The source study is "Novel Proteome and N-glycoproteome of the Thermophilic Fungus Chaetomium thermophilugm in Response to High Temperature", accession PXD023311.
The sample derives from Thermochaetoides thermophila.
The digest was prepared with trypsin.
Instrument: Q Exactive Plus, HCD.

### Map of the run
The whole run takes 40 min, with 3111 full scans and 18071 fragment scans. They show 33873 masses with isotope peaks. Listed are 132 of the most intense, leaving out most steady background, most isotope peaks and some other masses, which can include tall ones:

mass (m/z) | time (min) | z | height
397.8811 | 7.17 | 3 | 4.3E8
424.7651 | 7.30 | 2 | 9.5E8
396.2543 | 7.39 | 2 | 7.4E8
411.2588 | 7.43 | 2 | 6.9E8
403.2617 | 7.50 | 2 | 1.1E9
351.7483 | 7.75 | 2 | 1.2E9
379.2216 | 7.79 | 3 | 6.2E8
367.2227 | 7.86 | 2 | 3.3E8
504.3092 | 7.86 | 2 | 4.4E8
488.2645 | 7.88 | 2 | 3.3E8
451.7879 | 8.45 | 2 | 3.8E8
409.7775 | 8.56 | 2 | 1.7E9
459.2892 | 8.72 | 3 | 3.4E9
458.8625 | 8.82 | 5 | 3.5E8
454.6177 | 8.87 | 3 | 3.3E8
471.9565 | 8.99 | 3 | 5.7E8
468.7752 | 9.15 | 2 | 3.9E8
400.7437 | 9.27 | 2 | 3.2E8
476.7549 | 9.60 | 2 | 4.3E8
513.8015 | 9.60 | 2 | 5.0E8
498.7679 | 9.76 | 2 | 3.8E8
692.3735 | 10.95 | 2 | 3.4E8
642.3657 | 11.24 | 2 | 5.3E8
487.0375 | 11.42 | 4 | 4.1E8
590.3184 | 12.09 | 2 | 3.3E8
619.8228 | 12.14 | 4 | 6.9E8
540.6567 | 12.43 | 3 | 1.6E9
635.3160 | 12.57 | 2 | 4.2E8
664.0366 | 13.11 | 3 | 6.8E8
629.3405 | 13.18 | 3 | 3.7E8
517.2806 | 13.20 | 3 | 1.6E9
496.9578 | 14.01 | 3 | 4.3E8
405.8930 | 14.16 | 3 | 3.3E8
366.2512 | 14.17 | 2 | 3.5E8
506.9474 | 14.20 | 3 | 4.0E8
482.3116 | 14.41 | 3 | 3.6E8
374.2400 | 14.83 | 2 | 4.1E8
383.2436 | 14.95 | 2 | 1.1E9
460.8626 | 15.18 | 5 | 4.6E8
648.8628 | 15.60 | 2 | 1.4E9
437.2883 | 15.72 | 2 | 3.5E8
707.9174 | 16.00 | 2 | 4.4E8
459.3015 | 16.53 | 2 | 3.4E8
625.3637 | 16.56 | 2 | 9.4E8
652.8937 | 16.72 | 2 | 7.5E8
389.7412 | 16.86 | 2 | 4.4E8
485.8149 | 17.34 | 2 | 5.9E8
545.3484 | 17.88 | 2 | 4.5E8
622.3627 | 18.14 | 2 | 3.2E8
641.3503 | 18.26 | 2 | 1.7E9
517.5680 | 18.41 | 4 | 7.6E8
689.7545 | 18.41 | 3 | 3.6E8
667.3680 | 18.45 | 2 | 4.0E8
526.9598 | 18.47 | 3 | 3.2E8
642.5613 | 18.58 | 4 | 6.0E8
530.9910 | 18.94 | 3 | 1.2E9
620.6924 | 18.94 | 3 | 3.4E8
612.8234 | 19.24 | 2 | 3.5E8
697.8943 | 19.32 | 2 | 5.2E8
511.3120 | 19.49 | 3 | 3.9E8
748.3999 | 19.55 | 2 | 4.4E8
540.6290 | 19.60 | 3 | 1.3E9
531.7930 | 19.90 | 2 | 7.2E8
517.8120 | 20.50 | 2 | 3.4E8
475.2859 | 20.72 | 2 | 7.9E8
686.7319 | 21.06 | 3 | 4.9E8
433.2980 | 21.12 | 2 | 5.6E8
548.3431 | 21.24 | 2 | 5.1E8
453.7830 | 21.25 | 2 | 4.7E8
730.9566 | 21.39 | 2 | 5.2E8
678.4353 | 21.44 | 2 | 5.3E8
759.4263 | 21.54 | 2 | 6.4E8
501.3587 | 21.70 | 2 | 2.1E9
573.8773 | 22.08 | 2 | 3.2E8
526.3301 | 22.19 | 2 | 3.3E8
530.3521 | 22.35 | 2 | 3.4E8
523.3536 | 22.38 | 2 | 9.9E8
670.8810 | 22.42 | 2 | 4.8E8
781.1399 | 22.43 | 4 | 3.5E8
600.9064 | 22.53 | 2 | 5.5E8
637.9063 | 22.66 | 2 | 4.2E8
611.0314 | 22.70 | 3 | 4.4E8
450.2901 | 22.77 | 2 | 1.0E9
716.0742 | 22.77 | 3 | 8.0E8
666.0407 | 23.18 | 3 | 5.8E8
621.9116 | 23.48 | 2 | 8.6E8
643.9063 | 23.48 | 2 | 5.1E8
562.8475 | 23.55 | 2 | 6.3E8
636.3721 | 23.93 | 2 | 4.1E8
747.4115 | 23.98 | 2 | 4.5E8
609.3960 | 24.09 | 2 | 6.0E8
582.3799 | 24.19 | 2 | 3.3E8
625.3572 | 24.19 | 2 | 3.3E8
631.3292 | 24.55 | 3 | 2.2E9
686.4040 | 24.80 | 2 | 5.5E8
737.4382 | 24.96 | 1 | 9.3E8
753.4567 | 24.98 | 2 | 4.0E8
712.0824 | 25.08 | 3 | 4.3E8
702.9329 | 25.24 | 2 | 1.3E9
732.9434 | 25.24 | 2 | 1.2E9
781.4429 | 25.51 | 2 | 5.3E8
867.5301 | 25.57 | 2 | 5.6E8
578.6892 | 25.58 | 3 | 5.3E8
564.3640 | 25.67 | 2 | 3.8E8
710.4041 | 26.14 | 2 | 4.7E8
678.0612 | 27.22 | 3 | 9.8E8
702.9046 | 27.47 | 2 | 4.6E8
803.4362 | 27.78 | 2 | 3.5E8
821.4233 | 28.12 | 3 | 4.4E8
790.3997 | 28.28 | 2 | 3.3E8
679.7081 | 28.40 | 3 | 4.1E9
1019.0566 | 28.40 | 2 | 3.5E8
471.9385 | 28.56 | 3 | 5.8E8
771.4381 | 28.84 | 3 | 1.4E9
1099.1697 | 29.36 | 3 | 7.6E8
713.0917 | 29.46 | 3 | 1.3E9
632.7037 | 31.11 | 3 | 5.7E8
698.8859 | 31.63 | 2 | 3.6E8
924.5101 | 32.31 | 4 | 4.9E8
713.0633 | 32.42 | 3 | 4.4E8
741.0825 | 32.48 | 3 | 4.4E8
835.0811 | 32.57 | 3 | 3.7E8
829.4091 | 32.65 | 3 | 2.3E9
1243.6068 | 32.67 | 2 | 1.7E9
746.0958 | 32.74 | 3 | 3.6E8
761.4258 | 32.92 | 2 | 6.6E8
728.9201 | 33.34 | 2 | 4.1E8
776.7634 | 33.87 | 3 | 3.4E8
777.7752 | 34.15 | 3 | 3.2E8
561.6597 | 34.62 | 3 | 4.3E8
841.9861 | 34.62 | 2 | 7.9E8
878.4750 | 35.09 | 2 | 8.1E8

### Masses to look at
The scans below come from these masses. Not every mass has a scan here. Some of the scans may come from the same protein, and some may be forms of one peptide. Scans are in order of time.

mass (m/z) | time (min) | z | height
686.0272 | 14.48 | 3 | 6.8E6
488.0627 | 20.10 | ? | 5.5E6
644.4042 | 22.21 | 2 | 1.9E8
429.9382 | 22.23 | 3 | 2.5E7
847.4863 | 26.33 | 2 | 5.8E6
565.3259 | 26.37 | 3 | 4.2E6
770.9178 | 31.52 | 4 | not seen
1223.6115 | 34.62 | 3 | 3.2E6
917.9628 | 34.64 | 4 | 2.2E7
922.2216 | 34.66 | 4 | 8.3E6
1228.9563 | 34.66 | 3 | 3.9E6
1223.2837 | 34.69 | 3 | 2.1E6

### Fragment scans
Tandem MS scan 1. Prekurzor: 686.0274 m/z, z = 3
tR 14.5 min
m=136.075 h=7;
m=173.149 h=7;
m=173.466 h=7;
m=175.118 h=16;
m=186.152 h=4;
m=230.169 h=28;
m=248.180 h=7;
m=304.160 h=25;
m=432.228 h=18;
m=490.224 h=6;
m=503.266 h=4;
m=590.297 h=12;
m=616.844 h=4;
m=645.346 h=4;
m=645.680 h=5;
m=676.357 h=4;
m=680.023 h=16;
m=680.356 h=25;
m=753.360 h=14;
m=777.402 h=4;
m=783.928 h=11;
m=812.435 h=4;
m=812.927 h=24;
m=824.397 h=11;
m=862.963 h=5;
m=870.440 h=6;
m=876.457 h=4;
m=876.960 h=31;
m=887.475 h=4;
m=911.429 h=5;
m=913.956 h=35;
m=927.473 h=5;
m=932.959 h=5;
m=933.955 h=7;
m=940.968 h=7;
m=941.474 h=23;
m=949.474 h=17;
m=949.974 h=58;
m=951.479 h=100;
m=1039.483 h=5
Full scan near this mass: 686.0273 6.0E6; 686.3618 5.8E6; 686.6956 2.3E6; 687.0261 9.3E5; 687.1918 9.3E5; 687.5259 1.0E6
Interpretation: (tmt)-SDASYASQLK(tmt)GE(cam)ER
How sure: tentative
From: Putative thiamin pyrophosphate binding protein (CTHT_0021400, G0S3I7, Chaetomium thermophilum), if the peptide is right
Peak assignments: y1 +R (175.118), y2 +E (304.160), y3 +E(cam) (490.224), y8^2+ (616.844), y11^2+ +SYA (777.402), y12^2+ +A (812.927), y13^2+ +D (870.440), b2 +(tmt)-SD (432.228), b3 +A (503.266), b4 +S (590.297), b5 +Y (753.360), b6 +A (824.397), b7 +S (911.429), b8 +Q (1039.483), b11^2+ +LK(tmt)G (783.928), b12^2+ +E(cam) (876.960), b13^2+ +E (941.474), y5-NH3 (887.475), b13-NH3^2+ (932.959), parent-H2O^3+ (680.023), parent-NH3^3+ (680.356), imm. Y (136.075), whole tag (230.169)

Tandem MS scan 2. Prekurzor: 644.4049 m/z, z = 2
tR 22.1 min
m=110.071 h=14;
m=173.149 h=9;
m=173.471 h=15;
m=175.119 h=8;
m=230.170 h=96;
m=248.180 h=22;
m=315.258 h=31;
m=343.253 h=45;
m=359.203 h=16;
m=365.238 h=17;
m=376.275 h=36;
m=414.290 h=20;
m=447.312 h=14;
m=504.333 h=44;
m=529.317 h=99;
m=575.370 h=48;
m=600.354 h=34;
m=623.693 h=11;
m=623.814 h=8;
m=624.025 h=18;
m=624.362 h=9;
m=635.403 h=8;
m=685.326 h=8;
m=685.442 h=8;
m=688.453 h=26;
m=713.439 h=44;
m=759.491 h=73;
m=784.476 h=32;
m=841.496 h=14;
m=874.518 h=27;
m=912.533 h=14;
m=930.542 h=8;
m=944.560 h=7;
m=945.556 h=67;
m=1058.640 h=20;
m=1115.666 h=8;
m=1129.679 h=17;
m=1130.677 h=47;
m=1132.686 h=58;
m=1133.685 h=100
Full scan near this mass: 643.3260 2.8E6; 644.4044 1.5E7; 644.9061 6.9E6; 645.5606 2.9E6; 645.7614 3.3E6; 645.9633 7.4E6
Interpretation: (tmt)-IADALAGAK(tmt)
How sure: firm
From: Putative thiamin pyrophosphate binding protein (CTHT_0021400, G0S3I7, Chaetomium thermophilum)
Peak assignments: y1 +K(tmt) (376.275), y2 +A (447.312), y3 +G (504.333), y4 +A (575.370), y5 +L (688.453), y6 +A (759.491), y7 +D (874.518), y8 +A (945.556), b1 +(tmt)-I (343.253), b2 +A (414.290), b3 +D (529.317), b4 +A (600.354), b5 +L (713.439), b6 +A (784.476), b7 +G (841.496), b8 +A (912.533), a1 (315.258), a5 (685.442), parent-H2O^2+ (635.403), whole tag (230.170)

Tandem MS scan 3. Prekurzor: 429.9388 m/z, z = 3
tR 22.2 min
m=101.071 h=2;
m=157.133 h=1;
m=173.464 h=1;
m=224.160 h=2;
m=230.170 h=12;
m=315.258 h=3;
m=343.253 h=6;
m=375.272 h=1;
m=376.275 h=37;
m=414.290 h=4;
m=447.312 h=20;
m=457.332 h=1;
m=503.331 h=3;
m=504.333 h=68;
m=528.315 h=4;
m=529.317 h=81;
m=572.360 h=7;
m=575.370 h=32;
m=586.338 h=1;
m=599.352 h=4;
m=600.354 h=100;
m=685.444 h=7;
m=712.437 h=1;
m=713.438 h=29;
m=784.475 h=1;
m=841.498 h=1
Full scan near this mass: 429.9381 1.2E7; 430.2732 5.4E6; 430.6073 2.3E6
The same neutral mass as scan 2, at another charge and at about the same time. The peaks in common include scan 2's b4, b5, b6, b7, y1, y2, y3 and y4.
Interpretation: (tmt)-IADALAGAK(tmt)
How sure: firm
From: Putative thiamin pyrophosphate binding protein (CTHT_0021400, G0S3I7, Chaetomium thermophilum)
Peak assignments: y1 +K(tmt) (376.275), y2 +A (447.312), y2^2+ (224.160), y3 +G (504.333), y4 +A (575.370), b1 +(tmt)-I (343.253), b2 +A (414.290), b3 +D (529.317), b4 +A (600.354), b5 +L (713.438), b6 +A (784.475), b7 +G (841.498), a1 (315.258), a4 (572.360), a5 (685.444), whole tag (230.170)

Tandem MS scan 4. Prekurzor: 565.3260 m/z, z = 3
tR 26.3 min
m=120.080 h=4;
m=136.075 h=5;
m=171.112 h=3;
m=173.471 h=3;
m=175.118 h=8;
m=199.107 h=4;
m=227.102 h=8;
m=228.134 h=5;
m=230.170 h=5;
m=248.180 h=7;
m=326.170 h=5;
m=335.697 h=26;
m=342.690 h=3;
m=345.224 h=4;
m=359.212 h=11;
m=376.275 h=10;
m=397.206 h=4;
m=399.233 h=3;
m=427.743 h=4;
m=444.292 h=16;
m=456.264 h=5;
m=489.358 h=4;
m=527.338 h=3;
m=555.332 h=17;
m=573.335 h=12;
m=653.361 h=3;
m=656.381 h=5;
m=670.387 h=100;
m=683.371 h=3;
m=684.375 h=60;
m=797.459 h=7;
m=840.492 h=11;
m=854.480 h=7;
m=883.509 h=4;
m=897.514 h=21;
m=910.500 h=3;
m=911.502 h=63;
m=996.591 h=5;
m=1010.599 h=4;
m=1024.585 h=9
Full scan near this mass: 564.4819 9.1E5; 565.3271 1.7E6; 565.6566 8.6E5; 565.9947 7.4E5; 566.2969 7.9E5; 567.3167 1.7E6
Interpretation: (tmt)-EPVELGGLPEVAVR
How sure: firm
From: Putative thiamin pyrophosphate binding protein (CTHT_0021400, G0S3I7, Chaetomium thermophilum)
Peak assignments: y1 +R (175.118), y3 +AV (345.224), y4 +V (444.292), y5 +E (573.335), y6 +P (670.387), y6^2+ (335.697), y8 +GL (840.492), y9 +G (897.514), y10 +L (1010.599), b1 +(tmt)-E (359.212), b2 +P (456.264), b3 +V (555.332), b4 +E (684.375), b5 +L (797.459), b6 +G (854.480), b7 +G (911.502), b8 +L (1024.585), y6-NH3 (653.361), a3 (527.338), a4 (656.381), a7 (883.509), a8 (996.591), LG internal (171.112), PE-CO internal (199.107), PE internal (227.102), LGG internal (228.134), PVE internal (326.170), GLPE internal (397.206), whole tag (230.170)

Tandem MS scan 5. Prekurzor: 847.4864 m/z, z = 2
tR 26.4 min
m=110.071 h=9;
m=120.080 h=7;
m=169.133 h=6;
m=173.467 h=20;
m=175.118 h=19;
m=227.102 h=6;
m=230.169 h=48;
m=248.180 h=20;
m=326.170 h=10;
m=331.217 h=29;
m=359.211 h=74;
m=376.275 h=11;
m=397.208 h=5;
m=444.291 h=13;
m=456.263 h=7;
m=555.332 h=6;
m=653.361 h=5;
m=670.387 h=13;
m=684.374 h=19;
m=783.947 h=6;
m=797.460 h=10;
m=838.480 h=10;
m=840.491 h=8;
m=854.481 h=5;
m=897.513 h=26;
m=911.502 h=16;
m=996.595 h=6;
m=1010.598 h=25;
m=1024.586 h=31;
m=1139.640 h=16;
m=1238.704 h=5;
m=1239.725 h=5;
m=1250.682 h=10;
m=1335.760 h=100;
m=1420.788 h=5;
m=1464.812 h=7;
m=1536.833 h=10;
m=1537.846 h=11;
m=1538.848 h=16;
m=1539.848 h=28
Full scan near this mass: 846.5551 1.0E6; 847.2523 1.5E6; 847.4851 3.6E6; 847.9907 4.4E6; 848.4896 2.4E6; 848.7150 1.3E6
The same neutral mass as scan 4, at another charge and at about the same time. Shared peaks include that scan's b7, b8, y1, y4, y6, y8, y9 and y10.
Interpretation: (tmt)-EPVELGGLPEVAVR
How sure: firm
From: Putative thiamin pyrophosphate binding protein (CTHT_0021400, G0S3I7, Chaetomium thermophilum)
Peak assignments: y1 +R (175.118), y4 +VAV (444.291), y6 +PE (670.387), y8 +GL (840.491), y9 +G (897.513), y10 +L (1010.598), y11 +E (1139.640), y12 +V (1238.704), y13 +P (1335.760), b1 +(tmt)-E (359.211), b2 +P (456.263), b3 +V (555.332), b4 +E (684.374), b5 +L (797.460), b6 +G (854.481), b7 +G (911.502), b8 +L (1024.586), b10 +PE (1250.682), b12 +VA (1420.788), y6-NH3 (653.361), a1 (331.217), a8 (996.595), parent-H2O^2+ (838.480), PE internal (227.102), PVE internal (326.170), GLPE internal (397.208), whole tag (230.169)

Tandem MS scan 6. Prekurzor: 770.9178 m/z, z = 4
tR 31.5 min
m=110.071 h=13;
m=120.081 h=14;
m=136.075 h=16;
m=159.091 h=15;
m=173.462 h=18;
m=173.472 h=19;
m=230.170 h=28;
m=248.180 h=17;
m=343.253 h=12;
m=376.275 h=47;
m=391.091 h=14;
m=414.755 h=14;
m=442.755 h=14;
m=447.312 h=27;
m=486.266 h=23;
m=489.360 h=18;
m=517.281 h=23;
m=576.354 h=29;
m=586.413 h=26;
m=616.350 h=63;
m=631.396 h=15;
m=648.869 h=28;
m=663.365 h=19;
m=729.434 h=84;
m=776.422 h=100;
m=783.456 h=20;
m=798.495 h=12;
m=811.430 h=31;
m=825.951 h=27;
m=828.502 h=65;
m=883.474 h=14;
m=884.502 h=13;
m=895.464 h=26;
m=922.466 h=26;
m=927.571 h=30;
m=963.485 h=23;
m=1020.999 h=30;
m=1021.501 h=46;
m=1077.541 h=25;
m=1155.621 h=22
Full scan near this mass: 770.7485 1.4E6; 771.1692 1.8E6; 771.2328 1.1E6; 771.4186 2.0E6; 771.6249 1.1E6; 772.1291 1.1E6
Interpretation: (tmt)-TADVIVVLDC(cam)DVPWIHTQC(cam)K(tmt)PR
How sure: firm
From: Putative thiamin pyrophosphate binding protein (CTHT_0021400, G0S3I7, Chaetomium thermophilum)
Peak assignments: y7 (1155.621), y10^2+ +PWI (776.422), y11^2+ +V (825.951), y12^2+ +D (883.474), y13^2+ +C(cam) (963.485), y14^2+ +D (1020.999), y15^2+ +L (1077.541), b3 +(tmt)-TAD (517.281), b4 +V (616.350), b5 +I (729.434), b6 +V (828.502), b7 +V (927.571), DC(cam)D internal (391.091), imm. H (110.071), imm. W (159.091), whole tag (230.170), y14^2+ iso1 (1021.501)

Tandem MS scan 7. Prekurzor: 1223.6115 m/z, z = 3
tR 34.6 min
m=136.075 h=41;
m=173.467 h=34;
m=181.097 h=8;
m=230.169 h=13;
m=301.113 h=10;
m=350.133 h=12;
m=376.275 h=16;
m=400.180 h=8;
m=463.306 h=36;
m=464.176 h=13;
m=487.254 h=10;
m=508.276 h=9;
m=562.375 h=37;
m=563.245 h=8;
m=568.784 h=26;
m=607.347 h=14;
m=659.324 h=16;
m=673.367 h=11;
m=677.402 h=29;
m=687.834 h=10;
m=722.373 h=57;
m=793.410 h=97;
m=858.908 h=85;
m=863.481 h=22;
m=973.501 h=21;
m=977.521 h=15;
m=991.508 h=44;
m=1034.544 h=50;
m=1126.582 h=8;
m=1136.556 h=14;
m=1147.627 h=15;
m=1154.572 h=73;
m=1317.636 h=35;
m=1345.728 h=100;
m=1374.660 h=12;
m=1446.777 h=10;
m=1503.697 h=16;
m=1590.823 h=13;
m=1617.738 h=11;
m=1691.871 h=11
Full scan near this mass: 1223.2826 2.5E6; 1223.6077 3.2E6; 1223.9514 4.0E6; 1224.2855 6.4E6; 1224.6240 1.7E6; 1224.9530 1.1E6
Interpretation: (tmt)-FMVDAPTYYGENVFITGSTPTLGNWDVSK(tmt) picked at isotope +1
How sure: firm
From: Glucoamylase (CTHT_0020730, G0S3E5, Chaetomium thermophilum)
Peak assignments: y1 +K(tmt) (376.275), y2 +S (463.306), y3 +V (562.375), y4 +D (677.402), y5 +W (863.481), y6 +N (977.521), y7 +G (1034.544), y8 +L (1147.627), y10 +PT (1345.728), y10^2+ (673.367), y11 +T (1446.777), y13 +GS (1590.823), y14 +T (1691.871), b2 +(tmt)-FM (508.276), b3 +V (607.347), b4 +D (722.373), b5 +A (793.410), b7 +PT (991.508), b8 +Y (1154.572), b9 +Y (1317.636), b10 +G (1374.660), b11 +E (1503.697), b12 +N (1617.738), b7-H2O (973.501), b8-H2O (1136.556), a8 (1126.582), GEN internal (301.113), YGE internal (350.133), GENV internal (400.180), YGEN internal (464.176), imm. Y (136.075), whole tag (230.169)

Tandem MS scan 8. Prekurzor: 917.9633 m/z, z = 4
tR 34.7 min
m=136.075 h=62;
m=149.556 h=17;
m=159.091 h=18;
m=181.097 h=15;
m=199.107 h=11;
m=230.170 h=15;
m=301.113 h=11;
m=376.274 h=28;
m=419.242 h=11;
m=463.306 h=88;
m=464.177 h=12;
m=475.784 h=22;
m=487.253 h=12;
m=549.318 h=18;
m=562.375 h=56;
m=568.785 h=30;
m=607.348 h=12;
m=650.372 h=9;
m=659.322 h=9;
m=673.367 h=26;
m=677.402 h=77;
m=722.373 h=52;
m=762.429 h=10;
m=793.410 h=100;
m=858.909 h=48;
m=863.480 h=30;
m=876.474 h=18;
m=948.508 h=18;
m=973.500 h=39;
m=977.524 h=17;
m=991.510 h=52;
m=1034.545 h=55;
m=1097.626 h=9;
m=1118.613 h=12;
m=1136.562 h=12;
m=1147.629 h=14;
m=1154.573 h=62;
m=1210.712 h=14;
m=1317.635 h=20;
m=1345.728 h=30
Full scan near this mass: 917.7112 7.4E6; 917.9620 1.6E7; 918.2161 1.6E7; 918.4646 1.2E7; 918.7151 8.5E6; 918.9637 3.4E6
Interpretation: (tmt)-FMVDAPTYYGENVFITGSTPTLGNWDVSK(tmt) picked at isotope +1
How sure: firm
From: Glucoamylase (CTHT_0020730, G0S3E5, Chaetomium thermophilum)
Peak assignments: y1 +K(tmt) (376.274), y2 +S (463.306), y3 +V (562.375), y4 +D (677.402), y5 +W (863.480), y6 +N (977.524), y7 +G (1034.545), y8 +L (1147.629), y10 +PT (1345.728), y10^2+ (673.367), b3 +(tmt)-FMV (607.348), b4 +D (722.373), b5 +A (793.410), b7 +PT (991.510), b8 +Y (1154.573), b9 +Y (1317.635), b7-H2O (973.500), b8-H2O (1136.562), PT-H2O internal (181.097), PT internal (199.107), GEN internal (301.113), YGEN internal (464.177), imm. Y (136.075), imm. W (159.091), whole tag (230.170)

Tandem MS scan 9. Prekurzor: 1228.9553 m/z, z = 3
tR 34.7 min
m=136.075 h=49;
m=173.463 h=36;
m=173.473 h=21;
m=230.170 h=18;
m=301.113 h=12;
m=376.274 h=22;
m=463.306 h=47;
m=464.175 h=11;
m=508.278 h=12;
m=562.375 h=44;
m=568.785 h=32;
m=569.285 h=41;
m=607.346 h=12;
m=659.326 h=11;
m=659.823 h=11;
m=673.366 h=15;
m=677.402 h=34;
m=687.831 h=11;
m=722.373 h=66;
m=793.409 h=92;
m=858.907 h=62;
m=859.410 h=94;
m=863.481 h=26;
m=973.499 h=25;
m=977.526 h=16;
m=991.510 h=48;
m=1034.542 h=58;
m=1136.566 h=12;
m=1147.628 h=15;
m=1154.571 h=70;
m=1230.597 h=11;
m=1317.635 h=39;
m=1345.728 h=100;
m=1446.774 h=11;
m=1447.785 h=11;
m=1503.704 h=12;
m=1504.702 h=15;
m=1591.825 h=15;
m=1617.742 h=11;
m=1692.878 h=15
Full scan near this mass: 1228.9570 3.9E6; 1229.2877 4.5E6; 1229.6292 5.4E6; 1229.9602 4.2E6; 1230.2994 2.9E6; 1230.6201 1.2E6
Interpretation: (tmt)-FMVDAPTYYGENVFITGSTP(ox)TLGNWDVSK(tmt) picked at isotope +1
How sure: good
From: Glucoamylase (CTHT_0020730, G0S3E5, Chaetomium thermophilum)
Peak assignments: y1 +K(tmt) (376.274), y2 +S (463.306), y3 +V (562.375), y4 +D (677.402), y5 +W (863.481), y6 +N (977.526), y7 +G (1034.542), y8 +L (1147.628), b2 +(tmt)-FM (508.278), b3 +V (607.346), b4 +D (722.373), b5 +A (793.409), b7 +PT (991.510), b8 +Y (1154.571), b9 +Y (1317.635), b11 +GE (1503.704), b12 +N (1617.742), b7-H2O (973.499), b8-H2O (1136.566), GEN internal (301.113), YGEN internal (464.175), imm. Y (136.075), whole tag (230.170), b11 iso1 (1504.702)

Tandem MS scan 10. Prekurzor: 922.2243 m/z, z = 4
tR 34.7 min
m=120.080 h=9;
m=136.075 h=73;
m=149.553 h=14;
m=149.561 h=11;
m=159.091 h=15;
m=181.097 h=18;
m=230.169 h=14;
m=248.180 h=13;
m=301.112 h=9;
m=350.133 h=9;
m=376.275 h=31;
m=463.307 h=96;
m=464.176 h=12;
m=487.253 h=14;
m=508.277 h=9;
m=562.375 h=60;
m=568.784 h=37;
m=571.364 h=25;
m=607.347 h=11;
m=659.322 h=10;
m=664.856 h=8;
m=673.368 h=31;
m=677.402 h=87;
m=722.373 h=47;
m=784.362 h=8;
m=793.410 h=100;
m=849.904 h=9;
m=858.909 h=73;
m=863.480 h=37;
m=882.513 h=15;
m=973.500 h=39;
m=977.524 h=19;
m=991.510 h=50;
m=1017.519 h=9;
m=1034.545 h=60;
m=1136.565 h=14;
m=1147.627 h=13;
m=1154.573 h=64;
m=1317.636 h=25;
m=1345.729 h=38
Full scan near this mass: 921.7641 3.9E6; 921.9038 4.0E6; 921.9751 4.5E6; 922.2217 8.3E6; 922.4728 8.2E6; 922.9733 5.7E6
Interpretation: (tmt)-FMVDAPTYYGENVFITGSTP(ox)TLGNWDVSK(tmt) picked at isotope +2
How sure: good
From: Glucoamylase (CTHT_0020730, G0S3E5, Chaetomium thermophilum)
Peak assignments: y1 +K(tmt) (376.275), y2 +S (463.307), y3 +V (562.375), y4 +D (677.402), y5 +W (863.480), y6 +N (977.524), y7 +G (1034.545), y8 +L (1147.627), b2 +(tmt)-FM (508.277), b3 +V (607.347), b4 +D (722.373), b5 +A (793.410), b7 +PT (991.510), b8 +Y (1154.573), b9 +Y (1317.636), y7-NH3 (1017.519), b7-H2O (973.500), b8-H2O (1136.565), GEN internal (301.112), YGE internal (350.133), YGEN internal (464.176), imm. F (120.080), imm. Y (136.075), imm. W (159.091), whole tag (230.169)

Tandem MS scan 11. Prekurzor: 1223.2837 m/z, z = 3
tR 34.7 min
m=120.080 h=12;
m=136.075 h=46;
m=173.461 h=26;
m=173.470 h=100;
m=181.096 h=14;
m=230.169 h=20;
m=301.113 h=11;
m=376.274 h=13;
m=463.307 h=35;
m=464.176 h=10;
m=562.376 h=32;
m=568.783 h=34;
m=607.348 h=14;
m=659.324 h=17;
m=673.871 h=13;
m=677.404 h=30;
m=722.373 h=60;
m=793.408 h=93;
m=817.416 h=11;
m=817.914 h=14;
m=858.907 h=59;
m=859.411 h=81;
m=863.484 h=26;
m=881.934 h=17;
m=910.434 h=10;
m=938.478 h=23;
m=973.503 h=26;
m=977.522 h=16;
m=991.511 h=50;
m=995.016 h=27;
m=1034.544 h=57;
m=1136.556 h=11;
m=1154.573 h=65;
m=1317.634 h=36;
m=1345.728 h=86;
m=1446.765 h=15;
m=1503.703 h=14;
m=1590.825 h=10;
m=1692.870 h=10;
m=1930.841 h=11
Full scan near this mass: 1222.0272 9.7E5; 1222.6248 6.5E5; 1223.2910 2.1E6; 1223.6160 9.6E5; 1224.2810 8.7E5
Interpretation: (tmt)-FMVDAPTYYGENVFITGSTPTLGNWDVSK(tmt)
How sure: firm
From: Glucoamylase (CTHT_0020730, G0S3E5, Chaetomium thermophilum)
Peak assignments: y1 +K(tmt) (376.274), y2 +S (463.307), y3 +V (562.376), y4 +D (677.404), y5 +W (863.484), y6 +N (977.522), y7 +G (1034.544), y10 +PTL (1345.728), y11 +T (1446.765), y13 +GS (1590.825), b3 +(tmt)-FMV (607.348), b4 +D (722.373), b5 +A (793.408), b7 +PT (991.511), b8 +Y (1154.573), b9 +Y (1317.634), b11 +GE (1503.703), b7-H2O (973.503), b8-H2O (1136.556), GEN internal (301.113), YGEN internal (464.176), imm. F (120.080), imm. Y (136.075), whole tag (230.169)

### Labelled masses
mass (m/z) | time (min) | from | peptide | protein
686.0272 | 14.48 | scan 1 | (tmt)-SDASYASQLK(tmt)GE(cam)ER (uncertain) | Putative thiamin pyrophosphate binding protein (G0S3I7), if the peptide is right
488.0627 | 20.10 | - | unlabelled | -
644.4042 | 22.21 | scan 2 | (tmt)-IADALAGAK(tmt) | Putative thiamin pyrophosphate binding protein (G0S3I7)
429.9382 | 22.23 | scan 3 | (tmt)-IADALAGAK(tmt) | Putative thiamin pyrophosphate binding protein (G0S3I7)
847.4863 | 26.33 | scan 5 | (tmt)-EPVELGGLPEVAVR | Putative thiamin pyrophosphate binding protein (G0S3I7)
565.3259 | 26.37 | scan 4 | (tmt)-EPVELGGLPEVAVR | Putative thiamin pyrophosphate binding protein (G0S3I7)
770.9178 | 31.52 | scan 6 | (tmt)-TADVIVVLDC(cam)DVPWIHTQC(cam)K(tmt)PR | Putative thiamin pyrophosphate binding protein (G0S3I7)
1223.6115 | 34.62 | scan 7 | (tmt)-FMVDAPTYYGENVFITGSTPTLGNWDVSK(tmt) picked at isotope +1 | Glucoamylase (G0S3E5)
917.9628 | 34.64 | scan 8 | (tmt)-FMVDAPTYYGENVFITGSTPTLGNWDVSK(tmt) picked at isotope +1 | Glucoamylase (G0S3E5)
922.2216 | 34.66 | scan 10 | (tmt)-FMVDAPTYYGENVFITGSTP(ox)TLGNWDVSK(tmt) picked at isotope +2 | Glucoamylase (G0S3E5)
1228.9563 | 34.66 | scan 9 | (tmt)-FMVDAPTYYGENVFITGSTP(ox)TLGNWDVSK(tmt) picked at isotope +1 | Glucoamylase (G0S3E5)
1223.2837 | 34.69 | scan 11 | (tmt)-FMVDAPTYYGENVFITGSTPTLGNWDVSK(tmt) | Glucoamylase (G0S3E5)

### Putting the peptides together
- Scans 2, 3, 4, 5 and 6: 3 peptides of Putative thiamin pyrophosphate binding protein (CTHT_0021400, G0S3I7, Chaetomium thermophilum). These scans cover residues 305-318, 320-328 and 389-410 of its 699 residues. Scan 1 may belong here too.